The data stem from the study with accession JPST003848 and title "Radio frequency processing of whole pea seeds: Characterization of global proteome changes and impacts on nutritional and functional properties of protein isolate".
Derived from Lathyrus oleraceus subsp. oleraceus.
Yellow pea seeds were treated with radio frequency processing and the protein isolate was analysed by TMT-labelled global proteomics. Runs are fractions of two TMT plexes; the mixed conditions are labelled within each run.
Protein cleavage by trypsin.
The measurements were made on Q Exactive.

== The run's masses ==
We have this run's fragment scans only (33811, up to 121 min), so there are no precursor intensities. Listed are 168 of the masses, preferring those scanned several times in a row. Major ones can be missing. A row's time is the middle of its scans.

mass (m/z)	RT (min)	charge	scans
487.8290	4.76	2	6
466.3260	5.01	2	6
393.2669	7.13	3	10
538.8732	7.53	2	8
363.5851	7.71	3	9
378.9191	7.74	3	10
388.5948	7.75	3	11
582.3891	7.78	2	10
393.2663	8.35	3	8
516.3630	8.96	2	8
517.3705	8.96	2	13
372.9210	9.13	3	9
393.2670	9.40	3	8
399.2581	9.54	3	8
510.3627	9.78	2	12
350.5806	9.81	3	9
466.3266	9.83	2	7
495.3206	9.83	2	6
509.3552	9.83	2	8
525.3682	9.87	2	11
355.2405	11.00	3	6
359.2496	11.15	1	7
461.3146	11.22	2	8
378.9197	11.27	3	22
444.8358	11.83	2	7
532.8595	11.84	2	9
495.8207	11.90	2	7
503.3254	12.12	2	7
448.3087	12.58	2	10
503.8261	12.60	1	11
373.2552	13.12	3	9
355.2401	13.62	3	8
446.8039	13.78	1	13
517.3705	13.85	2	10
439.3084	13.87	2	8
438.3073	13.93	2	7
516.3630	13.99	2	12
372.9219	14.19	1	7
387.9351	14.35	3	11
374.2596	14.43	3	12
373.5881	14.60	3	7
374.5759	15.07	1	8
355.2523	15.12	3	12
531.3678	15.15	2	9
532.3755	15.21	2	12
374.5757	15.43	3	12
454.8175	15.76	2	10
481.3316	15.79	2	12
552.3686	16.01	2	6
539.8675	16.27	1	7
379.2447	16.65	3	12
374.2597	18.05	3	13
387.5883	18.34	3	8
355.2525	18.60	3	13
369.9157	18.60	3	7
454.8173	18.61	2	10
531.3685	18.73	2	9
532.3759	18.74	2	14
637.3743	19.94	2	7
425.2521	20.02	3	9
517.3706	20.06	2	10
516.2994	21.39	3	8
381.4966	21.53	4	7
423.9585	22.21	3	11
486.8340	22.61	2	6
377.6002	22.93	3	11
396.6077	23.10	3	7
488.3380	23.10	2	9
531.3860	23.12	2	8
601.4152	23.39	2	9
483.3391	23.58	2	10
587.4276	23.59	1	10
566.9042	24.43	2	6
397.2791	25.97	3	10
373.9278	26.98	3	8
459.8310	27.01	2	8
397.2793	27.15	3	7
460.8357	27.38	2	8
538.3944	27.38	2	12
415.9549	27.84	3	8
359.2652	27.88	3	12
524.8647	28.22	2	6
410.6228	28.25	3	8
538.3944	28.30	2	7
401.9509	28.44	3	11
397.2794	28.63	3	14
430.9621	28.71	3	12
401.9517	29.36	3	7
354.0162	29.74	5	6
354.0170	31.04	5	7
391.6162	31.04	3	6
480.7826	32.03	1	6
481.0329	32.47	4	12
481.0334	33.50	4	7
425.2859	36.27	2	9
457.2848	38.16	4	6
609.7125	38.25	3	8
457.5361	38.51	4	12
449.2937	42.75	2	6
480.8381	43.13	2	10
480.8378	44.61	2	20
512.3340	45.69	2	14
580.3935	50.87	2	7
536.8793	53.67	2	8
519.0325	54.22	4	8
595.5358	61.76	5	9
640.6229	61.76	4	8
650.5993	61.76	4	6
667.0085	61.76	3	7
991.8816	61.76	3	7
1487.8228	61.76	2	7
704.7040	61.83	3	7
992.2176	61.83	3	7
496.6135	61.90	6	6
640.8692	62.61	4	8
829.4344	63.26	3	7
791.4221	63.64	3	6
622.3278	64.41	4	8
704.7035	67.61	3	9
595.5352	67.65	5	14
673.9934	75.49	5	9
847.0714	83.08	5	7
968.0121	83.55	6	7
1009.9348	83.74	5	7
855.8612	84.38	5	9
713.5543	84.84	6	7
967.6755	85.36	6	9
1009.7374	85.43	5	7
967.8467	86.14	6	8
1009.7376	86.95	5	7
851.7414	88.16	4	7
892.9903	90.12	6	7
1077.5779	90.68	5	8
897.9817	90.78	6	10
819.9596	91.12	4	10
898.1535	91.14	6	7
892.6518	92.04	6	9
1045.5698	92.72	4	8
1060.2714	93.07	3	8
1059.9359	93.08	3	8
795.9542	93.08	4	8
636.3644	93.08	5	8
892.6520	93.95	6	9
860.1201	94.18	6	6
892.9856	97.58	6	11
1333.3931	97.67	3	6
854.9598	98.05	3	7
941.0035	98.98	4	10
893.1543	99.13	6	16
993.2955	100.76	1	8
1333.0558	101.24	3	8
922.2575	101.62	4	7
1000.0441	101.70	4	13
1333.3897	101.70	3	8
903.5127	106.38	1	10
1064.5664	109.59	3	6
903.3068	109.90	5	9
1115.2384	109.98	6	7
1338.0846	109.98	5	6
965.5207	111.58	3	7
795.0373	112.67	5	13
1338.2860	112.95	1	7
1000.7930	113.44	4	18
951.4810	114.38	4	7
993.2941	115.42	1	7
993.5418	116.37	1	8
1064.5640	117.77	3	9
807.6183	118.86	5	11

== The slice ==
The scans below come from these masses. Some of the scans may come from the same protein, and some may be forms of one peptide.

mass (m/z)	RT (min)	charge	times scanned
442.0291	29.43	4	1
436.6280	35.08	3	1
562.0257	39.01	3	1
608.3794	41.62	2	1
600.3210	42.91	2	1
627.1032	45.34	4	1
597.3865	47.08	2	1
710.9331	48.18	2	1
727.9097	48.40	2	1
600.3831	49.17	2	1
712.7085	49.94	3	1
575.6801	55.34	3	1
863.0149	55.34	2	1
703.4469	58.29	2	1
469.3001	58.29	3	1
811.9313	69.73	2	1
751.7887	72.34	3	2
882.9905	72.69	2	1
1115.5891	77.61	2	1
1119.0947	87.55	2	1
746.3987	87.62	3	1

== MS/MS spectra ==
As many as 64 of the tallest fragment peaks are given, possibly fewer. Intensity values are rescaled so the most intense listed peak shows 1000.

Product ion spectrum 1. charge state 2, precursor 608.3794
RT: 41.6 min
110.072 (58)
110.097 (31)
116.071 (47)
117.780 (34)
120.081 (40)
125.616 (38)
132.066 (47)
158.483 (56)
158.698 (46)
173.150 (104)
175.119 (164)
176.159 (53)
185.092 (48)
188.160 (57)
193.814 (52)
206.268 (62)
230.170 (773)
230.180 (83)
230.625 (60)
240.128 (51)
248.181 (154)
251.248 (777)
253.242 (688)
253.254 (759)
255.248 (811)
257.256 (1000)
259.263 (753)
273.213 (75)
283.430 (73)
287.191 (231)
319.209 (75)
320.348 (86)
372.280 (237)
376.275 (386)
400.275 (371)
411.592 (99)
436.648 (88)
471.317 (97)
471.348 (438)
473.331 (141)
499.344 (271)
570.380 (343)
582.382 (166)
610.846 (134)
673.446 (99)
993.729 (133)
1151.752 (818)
Hits:
- [TMT6plex]-GLVM[Oxidation]PPK[TMT6plex] (almost certain, 99%)
Protein: proline--tRNA ligase (KIW84_030807, A0A9D4XU55)
Peak assignments:
y1: 376.275
y2: 473.331
y3: 570.380
b1: 287.191
b2: 400.275
b3: 499.344
b4-CH4SO: 582.382
a2: 372.280
a3: 471.348
cleaved tag: 230.170

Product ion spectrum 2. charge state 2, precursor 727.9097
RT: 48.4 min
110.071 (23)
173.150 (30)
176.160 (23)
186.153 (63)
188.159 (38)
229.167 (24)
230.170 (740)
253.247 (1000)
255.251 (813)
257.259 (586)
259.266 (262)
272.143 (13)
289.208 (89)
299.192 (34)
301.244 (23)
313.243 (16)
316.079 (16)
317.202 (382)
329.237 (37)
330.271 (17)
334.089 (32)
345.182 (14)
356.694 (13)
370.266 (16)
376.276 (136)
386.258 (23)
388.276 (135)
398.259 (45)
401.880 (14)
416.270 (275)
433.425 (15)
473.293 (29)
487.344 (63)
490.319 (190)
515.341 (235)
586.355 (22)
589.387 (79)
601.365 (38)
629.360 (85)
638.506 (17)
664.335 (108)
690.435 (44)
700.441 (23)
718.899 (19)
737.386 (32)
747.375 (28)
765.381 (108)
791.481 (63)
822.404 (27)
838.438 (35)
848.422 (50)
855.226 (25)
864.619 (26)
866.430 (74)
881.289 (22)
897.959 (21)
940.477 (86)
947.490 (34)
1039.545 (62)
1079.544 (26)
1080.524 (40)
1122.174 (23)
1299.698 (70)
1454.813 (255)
Hits:
- [+229.1629]-SVVC[+45.9877]TTVNK[+229.1629] (highly likely, 90%)
Protein: Aspartate transaminase aat1 (KIW84_020062, A0A9D4Y404)
Peak assignments:
y1: 376.276
y2: 490.319
y3: 589.387
y4: 690.435
y5: 791.481
y6: 940.477
y7: 1039.545
b1: 317.202
b2: 416.270
b3: 515.341
b4: 664.335
b5: 765.381
b6: 866.430
b8: 1079.544
y2-NH3: 473.293
b2-H2O: 398.259
b5-H2O: 747.375
b6-H2O: 848.422
b7-H2O: 947.490
a1: 289.208
a2: 388.276
a3: 487.344
a5: 737.386
a6: 838.438
parent-H2O++: 718.899
parent: 1454.813
cleaved tag: 230.170

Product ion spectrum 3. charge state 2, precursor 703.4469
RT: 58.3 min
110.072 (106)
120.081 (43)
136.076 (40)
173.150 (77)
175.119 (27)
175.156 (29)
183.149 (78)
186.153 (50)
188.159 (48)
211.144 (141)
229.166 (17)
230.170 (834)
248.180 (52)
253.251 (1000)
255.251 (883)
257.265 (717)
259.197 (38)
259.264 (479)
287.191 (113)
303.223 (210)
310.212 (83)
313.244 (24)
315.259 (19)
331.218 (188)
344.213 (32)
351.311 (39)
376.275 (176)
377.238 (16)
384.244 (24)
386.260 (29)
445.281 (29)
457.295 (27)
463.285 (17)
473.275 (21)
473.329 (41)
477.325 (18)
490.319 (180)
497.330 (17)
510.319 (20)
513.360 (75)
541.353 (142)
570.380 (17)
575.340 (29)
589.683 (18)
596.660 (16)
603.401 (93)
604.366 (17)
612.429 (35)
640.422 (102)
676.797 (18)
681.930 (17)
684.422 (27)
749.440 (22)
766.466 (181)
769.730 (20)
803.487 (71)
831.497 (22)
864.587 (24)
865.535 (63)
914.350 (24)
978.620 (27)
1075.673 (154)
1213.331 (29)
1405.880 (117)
Hits:
- [TMT6plex]-TPLVYLNK[TMT6plex] (almost certain, 99%)
Protein: Cysteine synthase (KIW84_046431, A0A9D5AYL8)
Peak assignments:
y1: 376.275
y2: 490.319
y3: 603.401
y4: 766.466
y5: 865.535
y6: 978.620
y7: 1075.673
b1: 331.218
b3: 541.353
b4: 640.422
b5: 803.487
y4-NH3: 749.440
a1: 303.223
a3: 513.360
a4: 612.429
parent: 1405.880
int. PLV: 310.212
int. PLVY: 473.275
Imm-Y: 136.076
cleaved tag: 230.170

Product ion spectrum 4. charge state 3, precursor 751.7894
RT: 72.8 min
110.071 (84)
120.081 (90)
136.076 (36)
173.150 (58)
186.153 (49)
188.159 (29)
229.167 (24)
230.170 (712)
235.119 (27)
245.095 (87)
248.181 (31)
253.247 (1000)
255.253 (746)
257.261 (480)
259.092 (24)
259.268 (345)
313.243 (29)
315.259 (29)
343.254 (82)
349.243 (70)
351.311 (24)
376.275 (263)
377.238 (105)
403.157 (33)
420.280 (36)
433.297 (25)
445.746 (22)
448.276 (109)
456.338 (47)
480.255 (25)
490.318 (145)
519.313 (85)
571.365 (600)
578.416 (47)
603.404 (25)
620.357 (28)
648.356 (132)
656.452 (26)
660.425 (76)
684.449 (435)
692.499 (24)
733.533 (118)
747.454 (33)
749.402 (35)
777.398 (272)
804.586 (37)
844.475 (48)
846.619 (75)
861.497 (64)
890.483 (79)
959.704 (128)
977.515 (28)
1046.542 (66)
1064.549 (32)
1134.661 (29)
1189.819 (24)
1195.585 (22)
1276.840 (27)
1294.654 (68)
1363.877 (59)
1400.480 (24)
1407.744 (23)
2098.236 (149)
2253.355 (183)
Hits:
- [+229.1629]-ILSLIC[+45.9877]LNC[+45.9877]LK[+229.1629]LK[+229.1629] (about even, 45%)
- other (about even, 55%)
Protein: DNA-directed RNA polymerase (KIW84_044851, A0A9D4XJI1), if the peptide is right
Peak assignments:
y1: 376.275
y3: 846.619
y4: 959.704
b1: 343.254
b2: 456.338
b4: 656.452
b9: 1294.654
b10: 1407.744
a1: 315.259
parent: 2253.355
cleaved tag: 230.170

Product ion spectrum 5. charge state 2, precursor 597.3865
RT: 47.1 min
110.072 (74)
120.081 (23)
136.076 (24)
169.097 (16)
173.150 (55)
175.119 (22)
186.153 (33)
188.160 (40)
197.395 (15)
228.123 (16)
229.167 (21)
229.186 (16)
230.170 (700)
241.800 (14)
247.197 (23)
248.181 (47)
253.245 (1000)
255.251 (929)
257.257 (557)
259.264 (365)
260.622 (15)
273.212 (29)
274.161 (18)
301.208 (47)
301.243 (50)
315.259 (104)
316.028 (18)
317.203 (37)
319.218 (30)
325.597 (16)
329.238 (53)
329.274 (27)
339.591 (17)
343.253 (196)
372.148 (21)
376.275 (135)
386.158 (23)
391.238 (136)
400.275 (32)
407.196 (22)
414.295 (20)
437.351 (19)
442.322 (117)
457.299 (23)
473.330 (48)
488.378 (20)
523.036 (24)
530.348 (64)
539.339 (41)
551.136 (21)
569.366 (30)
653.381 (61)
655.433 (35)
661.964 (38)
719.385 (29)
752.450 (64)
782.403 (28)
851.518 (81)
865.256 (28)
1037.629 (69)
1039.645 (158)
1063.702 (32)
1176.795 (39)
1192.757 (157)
Hits:
- [TMT6plex]-IVGVGYK[TMT6plex] (less likely, 25%)
- other (more likely than not, 75%)
Protein: 60S ribosomal protein L6 (KIW84_061462, A0A9D4W4E1), if the peptide is right
Peak assignments:
y1: 376.275
y2: 539.339
y5: 752.450
y6: 851.518
b1: 343.253
b2: 442.322
b5: 655.433
a1: 315.259
Imm-Y: 136.076
cleaved tag: 230.170

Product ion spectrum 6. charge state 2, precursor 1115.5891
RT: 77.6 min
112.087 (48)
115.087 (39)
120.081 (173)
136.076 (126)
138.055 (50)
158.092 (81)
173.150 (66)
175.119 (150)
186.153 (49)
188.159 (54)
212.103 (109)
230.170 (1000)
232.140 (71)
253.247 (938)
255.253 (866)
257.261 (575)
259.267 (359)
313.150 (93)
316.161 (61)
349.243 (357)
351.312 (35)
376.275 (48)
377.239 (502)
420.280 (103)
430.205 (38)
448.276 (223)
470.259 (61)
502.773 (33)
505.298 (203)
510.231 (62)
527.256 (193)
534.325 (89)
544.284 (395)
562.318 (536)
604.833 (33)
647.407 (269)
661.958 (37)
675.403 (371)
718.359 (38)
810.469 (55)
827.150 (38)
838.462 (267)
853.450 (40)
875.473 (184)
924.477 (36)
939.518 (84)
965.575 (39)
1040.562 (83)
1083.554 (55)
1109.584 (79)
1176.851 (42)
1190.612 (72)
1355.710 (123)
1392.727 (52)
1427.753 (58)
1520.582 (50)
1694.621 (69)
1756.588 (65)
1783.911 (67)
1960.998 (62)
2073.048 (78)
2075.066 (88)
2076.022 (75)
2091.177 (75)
Hits:
- [TMT6plex]-FAGGLYTTSVEAFIPNTGR (almost certain, 99%)
Protein: proline--tRNA ligase (KIW84_030807, A0A9D4XU55)
Peak assignments:
y1: 175.119
y2: 232.140
y5: 544.284
y8: 875.473
y11: 1190.612
b1: 377.239
b2: 448.276
b3: 505.298
b4: 562.318
b5: 675.403
b6: 838.462
b7: 939.518
b8: 1040.562
b11: 1355.710
y1-NH3: 158.092
y3-NH3: 316.161
y4-NH3: 430.205
y5-NH3: 527.256
b9-H2O: 1109.584
a1: 349.243
a2: 420.280
a4: 534.325
a5: 647.407
a6: 810.469
int. PN: 212.103
int. PNT: 313.150
Imm-R-NH3: 112.087
Imm-F: 120.081
Imm-Y: 136.076
cleaved tag: 230.170

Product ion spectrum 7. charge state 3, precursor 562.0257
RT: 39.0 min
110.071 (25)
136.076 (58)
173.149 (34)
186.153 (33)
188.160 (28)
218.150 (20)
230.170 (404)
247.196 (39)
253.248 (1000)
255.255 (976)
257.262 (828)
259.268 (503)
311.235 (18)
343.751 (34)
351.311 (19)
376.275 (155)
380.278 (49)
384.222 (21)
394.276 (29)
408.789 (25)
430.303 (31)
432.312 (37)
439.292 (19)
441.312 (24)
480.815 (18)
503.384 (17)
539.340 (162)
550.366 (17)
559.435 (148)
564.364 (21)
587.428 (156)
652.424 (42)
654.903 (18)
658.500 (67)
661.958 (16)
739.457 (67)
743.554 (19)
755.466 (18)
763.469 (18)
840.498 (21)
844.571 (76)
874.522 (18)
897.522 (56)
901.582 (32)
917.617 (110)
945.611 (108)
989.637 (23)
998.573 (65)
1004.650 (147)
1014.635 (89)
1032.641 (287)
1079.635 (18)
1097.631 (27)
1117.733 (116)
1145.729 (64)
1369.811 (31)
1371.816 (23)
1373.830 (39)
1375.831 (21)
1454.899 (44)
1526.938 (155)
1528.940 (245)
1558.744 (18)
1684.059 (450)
Hits:
- [TMT6plex]-K[TMT6plex]VTGTSLYK[TMT6plex] (almost certain, 99%)
Protein: Subtilisin-like protease SBT1.3 (KIW84_065493, A0A9D5AAG4)
Peak assignments:
y1: 376.275
y2: 539.340
y3: 652.424
y4: 739.457
y5: 840.498
y6: 897.522
y7: 998.573
y8: 1097.631
b1: 587.428
b2++: 343.751
b3++: 394.276
b4: 844.571
b5: 945.611
b6: 1032.641
b7: 1145.729
b8++: 654.903
y8-H2O: 1079.635
b6-H2O: 1014.635
b7-H2O++: 564.364
a1: 559.435
a2: 658.500
a5: 917.617
a6: 1004.650
a7: 1117.733
parent: 1684.059
Imm-Y: 136.076
cleaved tag: 230.170

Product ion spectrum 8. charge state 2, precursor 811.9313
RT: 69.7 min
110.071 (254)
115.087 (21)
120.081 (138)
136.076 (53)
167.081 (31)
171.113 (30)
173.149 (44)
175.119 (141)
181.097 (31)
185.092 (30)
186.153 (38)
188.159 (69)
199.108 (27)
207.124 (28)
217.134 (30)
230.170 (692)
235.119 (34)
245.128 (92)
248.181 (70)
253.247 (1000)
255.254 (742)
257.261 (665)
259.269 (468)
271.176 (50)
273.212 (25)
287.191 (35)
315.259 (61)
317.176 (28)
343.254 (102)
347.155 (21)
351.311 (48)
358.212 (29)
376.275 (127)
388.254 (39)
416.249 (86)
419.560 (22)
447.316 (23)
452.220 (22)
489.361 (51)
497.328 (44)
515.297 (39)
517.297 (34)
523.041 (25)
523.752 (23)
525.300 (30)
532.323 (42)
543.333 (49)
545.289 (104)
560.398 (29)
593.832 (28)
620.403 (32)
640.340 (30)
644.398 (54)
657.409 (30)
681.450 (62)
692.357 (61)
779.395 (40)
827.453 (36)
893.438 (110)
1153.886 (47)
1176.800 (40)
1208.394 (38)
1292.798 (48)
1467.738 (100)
Hits:
- [TMT6plex]-WEFSNPTPFIR (highly likely, 90%)
Protein: proline--tRNA ligase (KIW84_030807, A0A9D4XU55)
Peak assignments:
y1: 175.119
y4: 532.323
b1: 416.249
b2: 545.289
b3: 692.357
b4: 779.395
b5: 893.438
y2-NH3: 271.176
y4-NH3: 515.297
y7-NH3: 827.453
a1: 388.254
a2: 517.297
Imm-F: 120.081
cleaved tag: 230.170

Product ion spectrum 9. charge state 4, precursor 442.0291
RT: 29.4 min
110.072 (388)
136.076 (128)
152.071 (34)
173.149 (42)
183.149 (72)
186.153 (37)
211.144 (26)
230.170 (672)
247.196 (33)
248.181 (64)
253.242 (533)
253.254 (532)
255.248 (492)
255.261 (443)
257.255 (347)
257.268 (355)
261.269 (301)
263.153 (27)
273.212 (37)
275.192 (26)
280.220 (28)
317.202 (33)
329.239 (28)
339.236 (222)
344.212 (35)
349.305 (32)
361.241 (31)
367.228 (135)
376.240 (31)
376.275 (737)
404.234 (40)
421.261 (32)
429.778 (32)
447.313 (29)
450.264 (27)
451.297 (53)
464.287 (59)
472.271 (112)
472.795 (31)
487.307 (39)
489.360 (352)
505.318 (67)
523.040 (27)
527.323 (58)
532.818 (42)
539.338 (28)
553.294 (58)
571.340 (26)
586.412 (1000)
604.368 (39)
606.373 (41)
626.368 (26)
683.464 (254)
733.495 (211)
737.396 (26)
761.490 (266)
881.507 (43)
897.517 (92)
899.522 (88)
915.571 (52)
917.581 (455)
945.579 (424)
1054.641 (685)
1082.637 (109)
Hits:
- [TMT6plex]-SSK[TMT6plex]PSHPPLK[TMT6plex] (almost certain, 99%)
Protein: Biotin carboxyl carrier protein of acetyl-CoA carboxylase (KIW84_033407, A0A9D5AZX0)
Peak assignments:
y1: 376.275
y2: 489.360
y3: 586.412
y4: 683.464
b1: 317.202
b2: 404.234
b3: 761.490
b4++: 429.778
b5: 945.579
b6: 1082.637
b4-NH3++: 421.261
b5-H2O++: 464.287
b6-H2O++: 532.818
a2: 376.240
a3: 733.495
a5: 917.581
a6: 1054.641
Imm-H: 110.072
cleaved tag: 230.170

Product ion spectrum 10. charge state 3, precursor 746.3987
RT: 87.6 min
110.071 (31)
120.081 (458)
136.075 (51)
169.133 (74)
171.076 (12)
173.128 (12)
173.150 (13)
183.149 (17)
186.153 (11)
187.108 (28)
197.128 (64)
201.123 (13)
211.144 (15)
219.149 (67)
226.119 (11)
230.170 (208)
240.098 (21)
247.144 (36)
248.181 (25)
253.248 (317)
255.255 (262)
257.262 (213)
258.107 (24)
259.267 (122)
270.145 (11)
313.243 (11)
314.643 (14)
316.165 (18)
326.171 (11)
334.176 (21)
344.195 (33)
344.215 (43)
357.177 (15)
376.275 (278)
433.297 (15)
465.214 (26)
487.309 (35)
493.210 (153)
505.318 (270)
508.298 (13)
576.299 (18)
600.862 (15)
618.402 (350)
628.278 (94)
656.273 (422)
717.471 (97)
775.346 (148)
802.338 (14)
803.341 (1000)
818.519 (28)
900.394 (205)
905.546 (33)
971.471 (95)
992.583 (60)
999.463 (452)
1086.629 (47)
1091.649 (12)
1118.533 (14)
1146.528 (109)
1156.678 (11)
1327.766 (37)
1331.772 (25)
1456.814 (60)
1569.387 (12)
Hits:
- [+229.1629]-NC[+45.9877]YFPVFVSSTVLEK[+229.1629] (highly likely, 90%)
Protein: proline--tRNA ligase (KIW84_030807, A0A9D4XU55)
Peak assignments:
y1: 376.275
y2: 505.318
y3: 618.402
y4: 717.471
y5: 818.519
y6: 905.546
y7: 992.583
y8: 1091.649
b1: 344.215
b2: 493.210
b3: 656.273
b4: 803.341
b5: 900.394
b6: 999.463
b7: 1146.528
y2-H2O: 487.309
a2: 465.214
a3: 628.278
a4: 775.346
a6: 971.471
a7: 1118.533
int. PV-CO: 169.133
int. TV-CO: 173.128
int. VS: 187.108
int. PV: 197.128
int. TV: 201.123
int. VF-CO: 219.149
int. VF: 247.144
int. FVS-H2O: 316.165
int. FVS: 334.176
int. FPV: 344.195
Imm-F: 120.081
Imm-Y: 136.075
cleaved tag: 230.170

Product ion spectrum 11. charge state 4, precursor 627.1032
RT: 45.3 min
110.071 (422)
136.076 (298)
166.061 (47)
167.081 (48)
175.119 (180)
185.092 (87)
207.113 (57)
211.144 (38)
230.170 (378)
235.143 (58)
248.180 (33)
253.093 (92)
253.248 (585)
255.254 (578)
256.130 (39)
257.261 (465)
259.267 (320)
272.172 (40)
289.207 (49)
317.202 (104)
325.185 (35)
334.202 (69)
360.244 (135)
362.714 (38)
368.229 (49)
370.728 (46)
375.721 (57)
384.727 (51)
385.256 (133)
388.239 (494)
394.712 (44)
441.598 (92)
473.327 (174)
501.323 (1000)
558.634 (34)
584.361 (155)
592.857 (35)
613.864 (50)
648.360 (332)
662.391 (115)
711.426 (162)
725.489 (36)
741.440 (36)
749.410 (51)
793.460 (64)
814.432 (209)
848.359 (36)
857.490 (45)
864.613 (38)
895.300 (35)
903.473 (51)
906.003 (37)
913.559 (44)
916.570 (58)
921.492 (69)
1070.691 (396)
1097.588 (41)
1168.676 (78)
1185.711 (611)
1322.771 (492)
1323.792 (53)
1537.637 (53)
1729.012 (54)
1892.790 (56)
Hits:
- [TMT6plex]-SAIM[Oxidation]TTAYVHDNTIK[TMT6plex]PLR (almost certain, 99%)
Protein: Subtilisin-like protease SBT1.3 (KIW84_065493, A0A9D5AAG4)
Peak assignments:
y1: 175.119
y3: 385.256
y7: 1070.691
y8: 1185.711
y9: 1322.771
y9+++: 441.598
y10++: 711.426
b1: 317.202
b2: 388.239
b3: 501.323
b4: 648.360
b5: 749.410
b7: 921.492
y3-NH3: 368.229
y4-NH3: 725.489
y8-H2O++: 584.361
b7-CH4SO: 857.490
b7-H2O: 903.473
a1: 289.207
a2: 360.244
a3: 473.327
int. PL: 211.144
int. HD: 253.093
Imm-H: 110.071
Imm-Y: 136.076
cleaved tag: 230.170

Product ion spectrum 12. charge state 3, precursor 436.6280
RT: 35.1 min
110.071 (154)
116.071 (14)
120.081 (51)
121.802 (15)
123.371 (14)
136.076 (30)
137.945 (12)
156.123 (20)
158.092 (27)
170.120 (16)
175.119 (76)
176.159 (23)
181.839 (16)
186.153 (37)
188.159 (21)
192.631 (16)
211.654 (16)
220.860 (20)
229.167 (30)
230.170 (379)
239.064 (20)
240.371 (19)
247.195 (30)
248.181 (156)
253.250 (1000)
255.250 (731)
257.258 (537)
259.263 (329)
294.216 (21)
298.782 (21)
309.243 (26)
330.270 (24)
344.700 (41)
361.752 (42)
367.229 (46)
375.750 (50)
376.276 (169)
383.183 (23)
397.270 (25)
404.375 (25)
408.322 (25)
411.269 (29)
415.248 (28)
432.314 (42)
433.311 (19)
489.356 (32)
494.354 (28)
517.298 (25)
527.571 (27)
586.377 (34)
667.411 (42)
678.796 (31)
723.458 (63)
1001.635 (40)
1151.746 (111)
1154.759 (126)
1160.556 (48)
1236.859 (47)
Hits: unassigned

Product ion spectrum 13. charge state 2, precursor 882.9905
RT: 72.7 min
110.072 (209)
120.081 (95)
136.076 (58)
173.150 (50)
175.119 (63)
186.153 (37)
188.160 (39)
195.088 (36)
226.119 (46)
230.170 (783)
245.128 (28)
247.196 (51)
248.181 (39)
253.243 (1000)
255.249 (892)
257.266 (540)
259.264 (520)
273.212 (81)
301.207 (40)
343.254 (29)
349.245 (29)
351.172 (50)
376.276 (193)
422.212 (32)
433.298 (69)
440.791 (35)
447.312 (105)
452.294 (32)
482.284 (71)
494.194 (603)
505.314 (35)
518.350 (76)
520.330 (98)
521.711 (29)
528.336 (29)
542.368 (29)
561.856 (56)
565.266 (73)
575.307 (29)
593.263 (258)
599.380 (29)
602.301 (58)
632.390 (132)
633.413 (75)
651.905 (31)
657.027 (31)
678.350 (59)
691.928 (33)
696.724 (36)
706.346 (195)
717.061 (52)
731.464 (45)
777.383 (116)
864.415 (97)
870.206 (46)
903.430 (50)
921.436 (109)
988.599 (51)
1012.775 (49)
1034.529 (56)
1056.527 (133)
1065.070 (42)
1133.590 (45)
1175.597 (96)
Hits:
- [+229.1629]-C[+45.9877]DVIASGIVNAAK[+229.1629] (highly likely, 90%)
Protein: Succinate--CoA ligase [ADP-forming] subunit beta, mitochondrial (KIW84_061735, A0A9D4W4K5)
Peak assignments:
y1: 376.276
y2: 447.312
y3: 518.350
y4: 632.390
y5: 731.464
y8: 988.599
b2: 494.194
b3: 593.263
b4: 706.346
b5: 777.383
b6: 864.415
b7: 921.436
b8: 1034.529
b9: 1133.590
b7-H2O: 903.430
a1: 351.172
a3: 565.266
a4: 678.350
cleaved tag: 230.170

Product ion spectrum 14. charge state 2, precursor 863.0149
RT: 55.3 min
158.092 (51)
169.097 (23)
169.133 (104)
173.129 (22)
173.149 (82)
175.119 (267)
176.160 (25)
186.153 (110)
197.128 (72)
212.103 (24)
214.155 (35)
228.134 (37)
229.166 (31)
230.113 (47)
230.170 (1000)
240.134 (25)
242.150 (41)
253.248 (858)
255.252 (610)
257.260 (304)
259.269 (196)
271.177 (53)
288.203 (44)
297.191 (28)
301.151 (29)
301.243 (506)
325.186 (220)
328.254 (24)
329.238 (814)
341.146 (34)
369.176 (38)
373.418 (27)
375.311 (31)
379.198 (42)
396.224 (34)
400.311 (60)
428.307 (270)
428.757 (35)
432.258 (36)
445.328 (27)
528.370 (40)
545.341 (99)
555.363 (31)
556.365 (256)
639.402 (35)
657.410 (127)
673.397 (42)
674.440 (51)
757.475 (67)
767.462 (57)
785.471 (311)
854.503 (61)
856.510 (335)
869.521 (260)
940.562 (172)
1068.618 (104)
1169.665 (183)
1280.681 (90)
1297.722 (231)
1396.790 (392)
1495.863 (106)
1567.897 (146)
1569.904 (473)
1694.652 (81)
Hits:
- [TMT6plex]-VVQTQAPVQLGSLR (almost certain, 99%)
Protein: NAD-dependent epimerase/dehydratase domain-containing protein (KIW84_063948, A0A9D4WA96)
Peak assignments:
y1: 175.119
y2: 288.203
y4: 432.258
y5: 545.341
y6: 673.397
y8: 869.521
y9: 940.562
y10: 1068.618
y11: 1169.665
y12: 1297.722
y13: 1396.790
b1: 329.238
b2: 428.307
b3: 556.365
b4: 657.410
b5: 785.471
b6: 856.510
y1-NH3: 158.092
y2-NH3: 271.177
b4-H2O: 639.402
b5-H2O: 767.462
a1: 301.243
a2: 400.311
a3: 528.370
a5: 757.475
parent-NH3++: 854.503
int. AP: 169.097
int. PV-CO: 169.133
int. PV: 197.128
int. QT-H2O: 212.103
int. QL-CO: 214.155
int. VQ: 228.134
int. QT: 230.113
int. QL: 242.150
int. TQA: 301.151
int. PVQ: 325.186
int. QAPV: 396.224
cleaved tag: 230.170

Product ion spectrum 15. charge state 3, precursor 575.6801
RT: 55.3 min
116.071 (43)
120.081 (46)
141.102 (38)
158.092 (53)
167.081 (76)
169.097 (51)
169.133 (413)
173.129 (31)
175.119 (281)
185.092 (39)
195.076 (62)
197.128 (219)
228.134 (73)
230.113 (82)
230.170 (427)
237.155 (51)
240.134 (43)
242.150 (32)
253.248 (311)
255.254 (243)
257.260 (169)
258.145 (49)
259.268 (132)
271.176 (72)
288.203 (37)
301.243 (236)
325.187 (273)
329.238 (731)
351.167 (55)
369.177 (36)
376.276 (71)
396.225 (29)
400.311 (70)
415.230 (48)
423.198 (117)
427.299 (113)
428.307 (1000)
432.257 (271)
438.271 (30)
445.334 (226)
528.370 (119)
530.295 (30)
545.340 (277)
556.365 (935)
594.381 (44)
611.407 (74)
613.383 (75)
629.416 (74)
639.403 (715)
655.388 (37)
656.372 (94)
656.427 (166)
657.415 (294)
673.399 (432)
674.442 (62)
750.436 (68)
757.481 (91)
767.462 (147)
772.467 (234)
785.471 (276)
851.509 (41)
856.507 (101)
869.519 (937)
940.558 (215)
The same neutral mass as scan 14, at another charge and at about the same time. The peaks in common include that scan's b6, y1, y2, y4, y5, y6, y8 and y9.
Hits:
- [TMT6plex]-VVQTQAPVQLGSLR (almost certain, 99%)
Protein: NAD-dependent epimerase/dehydratase domain-containing protein (KIW84_063948, A0A9D4WA96)
Peak assignments:
y1: 175.119
y2: 288.203
y4: 432.257
y5: 545.340
y6: 673.399
y7: 772.467
y8: 869.519
y9: 940.558
b1: 329.238
b2: 428.307
b3: 556.365
b4: 657.415
b5: 785.471
b6: 856.507
y1-NH3: 158.092
y2-NH3: 271.176
y4-NH3: 415.230
y6-H2O: 655.388
y6-NH3: 656.372
y8-H2O: 851.509
b4-H2O: 639.403
b5-H2O: 767.462
a1: 301.243
a2: 400.311
a3: 528.370
a4: 629.416
a5: 757.481
int. AP-CO: 141.102
int. AP: 169.097
int. PV-CO: 169.133
int. PV: 197.128
int. VQ: 228.134
int. QT: 230.113
int. LGS-H2O: 240.134
int. QL: 242.150
int. LGS: 258.145
int. PVQ: 325.187
int. QAPV: 396.225
int. PVQL: 438.271
cleaved tag: 230.170

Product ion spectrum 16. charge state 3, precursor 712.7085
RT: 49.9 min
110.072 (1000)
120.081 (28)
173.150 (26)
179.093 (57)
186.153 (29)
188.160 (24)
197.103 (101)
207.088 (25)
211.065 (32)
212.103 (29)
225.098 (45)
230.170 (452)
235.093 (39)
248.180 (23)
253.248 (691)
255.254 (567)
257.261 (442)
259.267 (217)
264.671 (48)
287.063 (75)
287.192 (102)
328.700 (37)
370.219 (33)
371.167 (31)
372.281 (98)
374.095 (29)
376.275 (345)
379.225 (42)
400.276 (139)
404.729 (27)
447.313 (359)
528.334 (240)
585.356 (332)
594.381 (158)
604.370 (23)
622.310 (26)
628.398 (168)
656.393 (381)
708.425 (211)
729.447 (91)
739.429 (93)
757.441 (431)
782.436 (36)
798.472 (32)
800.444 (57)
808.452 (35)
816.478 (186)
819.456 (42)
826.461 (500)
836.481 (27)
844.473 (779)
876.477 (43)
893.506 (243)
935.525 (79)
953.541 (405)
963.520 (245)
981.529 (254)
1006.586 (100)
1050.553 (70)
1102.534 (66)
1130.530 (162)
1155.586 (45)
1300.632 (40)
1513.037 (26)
Hits:
- [+229.1629]-GIQGATSHC[+45.9877]LGQNFAK[+229.1629] (highly likely, 90%)
Protein: proline--tRNA ligase (KIW84_030807, A0A9D4XU55)
Peak assignments:
y1: 376.275
y2: 447.313
y3: 594.381
y4: 708.425
y5: 836.481
y6: 893.506
y7: 1006.586
y8: 1155.586
b1: 287.192
b2: 400.276
b3: 528.334
b4: 585.356
b5: 656.393
b6: 757.441
b7: 844.473
b8: 981.529
b9: 1130.530
b10++: 622.310
b11: 1300.632
y5-NH3: 819.456
y6-NH3: 876.477
b6-H2O: 739.429
b7-H2O: 826.461
b8-H2O: 963.520
a2: 372.281
a5: 628.398
a6: 729.447
a7: 816.478
a8: 953.541
a9: 1102.534
int. SH-CO: 197.103
int. SH-H2O: 207.088
int. SH: 225.098
int. HC[+45.9877]: 287.063
int. SHC[+45.9877]: 374.095
Imm-H: 110.072
Imm-F: 120.081
cleaved tag: 230.170

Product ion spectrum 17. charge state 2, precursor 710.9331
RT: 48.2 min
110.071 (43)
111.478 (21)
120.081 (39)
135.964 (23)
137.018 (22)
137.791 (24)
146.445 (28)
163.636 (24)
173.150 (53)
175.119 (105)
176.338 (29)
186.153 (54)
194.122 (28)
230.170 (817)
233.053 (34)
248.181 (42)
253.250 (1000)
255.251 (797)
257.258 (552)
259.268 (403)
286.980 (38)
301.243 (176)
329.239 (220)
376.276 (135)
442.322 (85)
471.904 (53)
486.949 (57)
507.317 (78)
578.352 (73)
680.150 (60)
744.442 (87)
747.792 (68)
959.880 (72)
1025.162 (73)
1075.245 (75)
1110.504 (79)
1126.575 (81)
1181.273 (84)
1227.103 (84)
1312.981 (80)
Hits:
- [TMT6plex]-VITSNVAMK[TMT6plex] (highly likely, 90%)
Protein: aminodeoxychorismate lyase (KIW84_056769, A0A9D4X442)
Peak assignments:
y1: 376.276
y2: 507.317
y3: 578.352
b1: 329.239
b2: 442.322
b5: 744.442
a1: 301.243
cleaved tag: 230.170

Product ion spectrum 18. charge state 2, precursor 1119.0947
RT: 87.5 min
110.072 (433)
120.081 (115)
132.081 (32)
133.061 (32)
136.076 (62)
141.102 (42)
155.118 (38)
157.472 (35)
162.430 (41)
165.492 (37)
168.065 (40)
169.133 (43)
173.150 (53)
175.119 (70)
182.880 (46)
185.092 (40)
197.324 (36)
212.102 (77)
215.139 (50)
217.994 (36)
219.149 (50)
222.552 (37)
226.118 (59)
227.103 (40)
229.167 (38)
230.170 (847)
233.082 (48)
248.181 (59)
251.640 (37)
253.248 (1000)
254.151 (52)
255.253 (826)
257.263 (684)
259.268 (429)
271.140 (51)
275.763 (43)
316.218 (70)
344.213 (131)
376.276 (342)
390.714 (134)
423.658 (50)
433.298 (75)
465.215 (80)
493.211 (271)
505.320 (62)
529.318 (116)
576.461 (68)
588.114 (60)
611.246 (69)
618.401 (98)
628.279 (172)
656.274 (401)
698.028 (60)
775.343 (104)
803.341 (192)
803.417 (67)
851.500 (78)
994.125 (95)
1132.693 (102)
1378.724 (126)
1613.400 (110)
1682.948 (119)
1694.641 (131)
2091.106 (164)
The same neutral mass as scan 10, at another charge and at about the same time. Shared peaks include that scan's b1, b2, b3, b4, y1, y2 and y3.
Hits:
- [+229.1629]-NC[+45.9877]YFPVFVSSTVLEK[+229.1629] (highly likely, 90%)
Protein: proline--tRNA ligase (KIW84_030807, A0A9D4XU55)
Peak assignments:
y1: 376.276
y2: 505.320
y3: 618.401
b1: 344.213
b2: 493.211
b3: 656.274
b4: 803.341
a1: 316.218
a2: 465.215
a3: 628.279
a4: 775.343
Imm-F: 120.081
Imm-Y: 136.076
cleaved tag: 230.170

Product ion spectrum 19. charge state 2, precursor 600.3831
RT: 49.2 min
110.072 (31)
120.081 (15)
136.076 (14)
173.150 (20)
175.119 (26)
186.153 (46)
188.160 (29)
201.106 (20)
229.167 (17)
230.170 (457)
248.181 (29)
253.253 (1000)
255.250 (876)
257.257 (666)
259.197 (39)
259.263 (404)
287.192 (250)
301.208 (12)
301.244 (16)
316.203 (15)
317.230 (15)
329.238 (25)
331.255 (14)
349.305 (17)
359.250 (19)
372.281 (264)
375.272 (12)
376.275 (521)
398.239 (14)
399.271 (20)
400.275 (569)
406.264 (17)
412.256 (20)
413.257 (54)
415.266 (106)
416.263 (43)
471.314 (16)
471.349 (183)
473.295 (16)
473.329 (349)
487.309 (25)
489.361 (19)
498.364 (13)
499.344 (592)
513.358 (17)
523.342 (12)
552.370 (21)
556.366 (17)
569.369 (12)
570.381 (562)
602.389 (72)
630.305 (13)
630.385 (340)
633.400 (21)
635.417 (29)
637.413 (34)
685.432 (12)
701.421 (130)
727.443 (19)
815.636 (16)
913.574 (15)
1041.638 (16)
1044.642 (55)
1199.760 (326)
Compared with scan 1, the neutral mass is about 15.99 Da lighter. The peaks in common include that scan's b1, b2, b3, y1, y2 and y3.
Hits:
- [TMT6plex]-GLVMPPK[TMT6plex] (almost certain, 99%)
Protein: proline--tRNA ligase (KIW84_030807, A0A9D4XU55)
Peak assignments:
y1: 376.275
y2: 473.329
y3: 570.381
y4: 701.421
y6: 913.574
b1: 287.192
b2: 400.275
b3: 499.344
b4: 630.385
b5: 727.443
y1-NH3: 359.250
y3-H2O: 552.370
a1: 259.197
a2: 372.281
a3: 471.349
a4: 602.389
parent: 1199.760
cleaved tag: 230.170

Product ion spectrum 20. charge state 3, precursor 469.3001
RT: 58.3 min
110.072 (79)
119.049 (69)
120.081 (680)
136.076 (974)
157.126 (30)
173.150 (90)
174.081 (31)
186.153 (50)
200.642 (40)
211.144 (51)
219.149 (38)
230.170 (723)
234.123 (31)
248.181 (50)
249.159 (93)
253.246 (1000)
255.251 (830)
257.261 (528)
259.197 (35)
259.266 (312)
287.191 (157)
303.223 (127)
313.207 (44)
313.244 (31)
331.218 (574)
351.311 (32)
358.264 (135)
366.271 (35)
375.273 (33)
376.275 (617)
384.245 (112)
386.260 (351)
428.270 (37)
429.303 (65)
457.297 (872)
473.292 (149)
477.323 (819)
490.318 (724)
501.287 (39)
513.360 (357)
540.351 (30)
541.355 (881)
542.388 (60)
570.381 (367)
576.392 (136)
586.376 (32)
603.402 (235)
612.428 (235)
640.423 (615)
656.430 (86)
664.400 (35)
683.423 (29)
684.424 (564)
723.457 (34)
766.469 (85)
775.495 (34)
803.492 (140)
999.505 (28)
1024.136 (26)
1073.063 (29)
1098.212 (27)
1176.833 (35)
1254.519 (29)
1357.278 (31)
Same neutral mass as scan 3, at another charge and at about the same time. Shared peaks include that scan's b1, b3, b4, b5, y1, y2, y3 and y4.
Hits:
- [TMT6plex]-TPLVYLNK[TMT6plex] (almost certain, 99%)
Protein: Cysteine synthase (KIW84_046431, A0A9D5AYL8)
Peak assignments:
y1: 376.275
y2: 490.318
y3: 603.402
y4: 766.469
b1: 331.218
b2: 428.270
b3: 541.355
b4: 640.423
b5: 803.492
y1-H2O: 358.264
y2-NH3: 473.292
y3-NH3: 586.376
a1: 303.223
a3: 513.360
a4: 612.428
a5: 775.495
Imm-Y: 136.076
cleaved tag: 230.170

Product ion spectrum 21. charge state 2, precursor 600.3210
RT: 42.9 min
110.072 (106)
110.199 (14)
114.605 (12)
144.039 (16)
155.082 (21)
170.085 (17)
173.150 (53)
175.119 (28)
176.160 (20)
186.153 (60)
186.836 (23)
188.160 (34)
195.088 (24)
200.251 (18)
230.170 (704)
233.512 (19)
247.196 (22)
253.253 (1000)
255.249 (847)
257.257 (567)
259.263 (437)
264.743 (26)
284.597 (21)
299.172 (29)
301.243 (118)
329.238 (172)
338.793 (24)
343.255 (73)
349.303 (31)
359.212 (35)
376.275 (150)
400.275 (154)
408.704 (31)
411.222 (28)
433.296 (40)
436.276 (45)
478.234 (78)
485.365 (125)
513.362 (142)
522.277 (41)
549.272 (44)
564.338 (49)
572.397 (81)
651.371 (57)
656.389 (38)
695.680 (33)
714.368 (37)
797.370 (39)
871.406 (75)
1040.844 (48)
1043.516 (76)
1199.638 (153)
Hits:
- [+229.1629]-VC[+45.9877]ASGMK[+229.1629] (highly likely, 90%)
Protein: Aspartate transaminase aat1 (KIW84_020062, A0A9D4Y404)
Peak assignments:
y1: 376.275
y3: 564.338
y4: 651.371
y6: 871.406
b1: 329.238
b2: 478.234
b3: 549.272
a1: 301.243
parent: 1199.638
cleaved tag: 230.170

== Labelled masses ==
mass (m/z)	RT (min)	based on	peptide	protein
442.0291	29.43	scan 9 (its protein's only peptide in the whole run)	[TMT6plex]-SSK[TMT6plex]PSHPPLK[TMT6plex]	Biotin carboxyl carrier protein of acetyl-CoA carboxylase (A0A9D5AZX0) (rests on one peptide)
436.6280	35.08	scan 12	unknown	-
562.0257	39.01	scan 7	[TMT6plex]-K[TMT6plex]VTGTSLYK[TMT6plex]	Subtilisin-like protease SBT1.3 (A0A9D5AAG4)
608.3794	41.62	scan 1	[TMT6plex]-GLVM[Oxidation]PPK[TMT6plex]	proline--tRNA ligase (A0A9D4XU55)
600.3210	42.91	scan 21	[+229.1629]-VC[+45.9877]ASGMK[+229.1629]	Aspartate transaminase aat1 (A0A9D4Y404)
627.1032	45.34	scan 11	[TMT6plex]-SAIM[Oxidation]TTAYVHDNTIK[TMT6plex]PLR	Subtilisin-like protease SBT1.3 (A0A9D5AAG4)
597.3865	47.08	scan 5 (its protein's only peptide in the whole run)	[TMT6plex]-IVGVGYK[TMT6plex] (only a guess)	60S ribosomal protein L6 (A0A9D4W4E1), if the peptide is right (rests on one peptide)
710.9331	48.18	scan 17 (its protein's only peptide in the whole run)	[TMT6plex]-VITSNVAMK[TMT6plex]	aminodeoxychorismate lyase (A0A9D4X442) (rests on one peptide)
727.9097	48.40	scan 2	[+229.1629]-SVVC[+45.9877]TTVNK[+229.1629]	Aspartate transaminase aat1 (A0A9D4Y404)
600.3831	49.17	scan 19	[TMT6plex]-GLVMPPK[TMT6plex]	proline--tRNA ligase (A0A9D4XU55)
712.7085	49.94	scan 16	[+229.1629]-GIQGATSHC[+45.9877]LGQNFAK[+229.1629]	proline--tRNA ligase (A0A9D4XU55)
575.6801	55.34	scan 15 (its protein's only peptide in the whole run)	[TMT6plex]-VVQTQAPVQLGSLR	NAD-dependent epimerase/dehydratase domain-containing protein (A0A9D4WA96) (rests on one peptide)
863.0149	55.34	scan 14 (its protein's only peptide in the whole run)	[TMT6plex]-VVQTQAPVQLGSLR	NAD-dependent epimerase/dehydratase domain-containing protein (A0A9D4WA96) (rests on one peptide)
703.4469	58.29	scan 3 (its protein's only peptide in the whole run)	[TMT6plex]-TPLVYLNK[TMT6plex]	Cysteine synthase (A0A9D5AYL8) (rests on one peptide)
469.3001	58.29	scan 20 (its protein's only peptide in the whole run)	[TMT6plex]-TPLVYLNK[TMT6plex]	Cysteine synthase (A0A9D5AYL8) (rests on one peptide)
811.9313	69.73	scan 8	[TMT6plex]-WEFSNPTPFIR	proline--tRNA ligase (A0A9D4XU55)
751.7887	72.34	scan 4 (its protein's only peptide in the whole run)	[+229.1629]-ILSLIC[+45.9877]LNC[+45.9877]LK[+229.1629]LK[+229.1629] (only a guess)	DNA-directed RNA polymerase (A0A9D4XJI1), if the peptide is right (rests on one peptide)
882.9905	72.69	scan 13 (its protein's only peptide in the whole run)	[+229.1629]-C[+45.9877]DVIASGIVNAAK[+229.1629]	Succinate--CoA ligase [ADP-forming] subunit beta, mitochondrial (A0A9D4W4K5) (rests on one peptide)
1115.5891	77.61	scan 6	[TMT6plex]-FAGGLYTTSVEAFIPNTGR	proline--tRNA ligase (A0A9D4XU55)
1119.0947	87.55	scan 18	[+229.1629]-NC[+45.9877]YFPVFVSSTVLEK[+229.1629]	proline--tRNA ligase (A0A9D4XU55)
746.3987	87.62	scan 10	[+229.1629]-NC[+45.9877]YFPVFVSSTVLEK[+229.1629]	proline--tRNA ligase (A0A9D4XU55)

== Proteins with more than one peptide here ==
- Scans 1, 6, 8, 10, 16, 18 and 19: 5 peptides of proline--tRNA ligase (KIW84_030807, A0A9D4XU55). These scans cover residues 111-125, 189-199, 252-286 and 326-332 of its 533 residues.
- Scans 2 and 21: 2 peptides of Aspartate transaminase aat1 (KIW84_020062, A0A9D4Y404). These scans cover residues 90-105 of its 406 residues.
- Scans 7 and 11: 2 peptides of Subtilisin-like protease SBT1.3 (KIW84_065493, A0A9D5AAG4). These scans cover residues 372-380 and 592-609 of its 784 residues.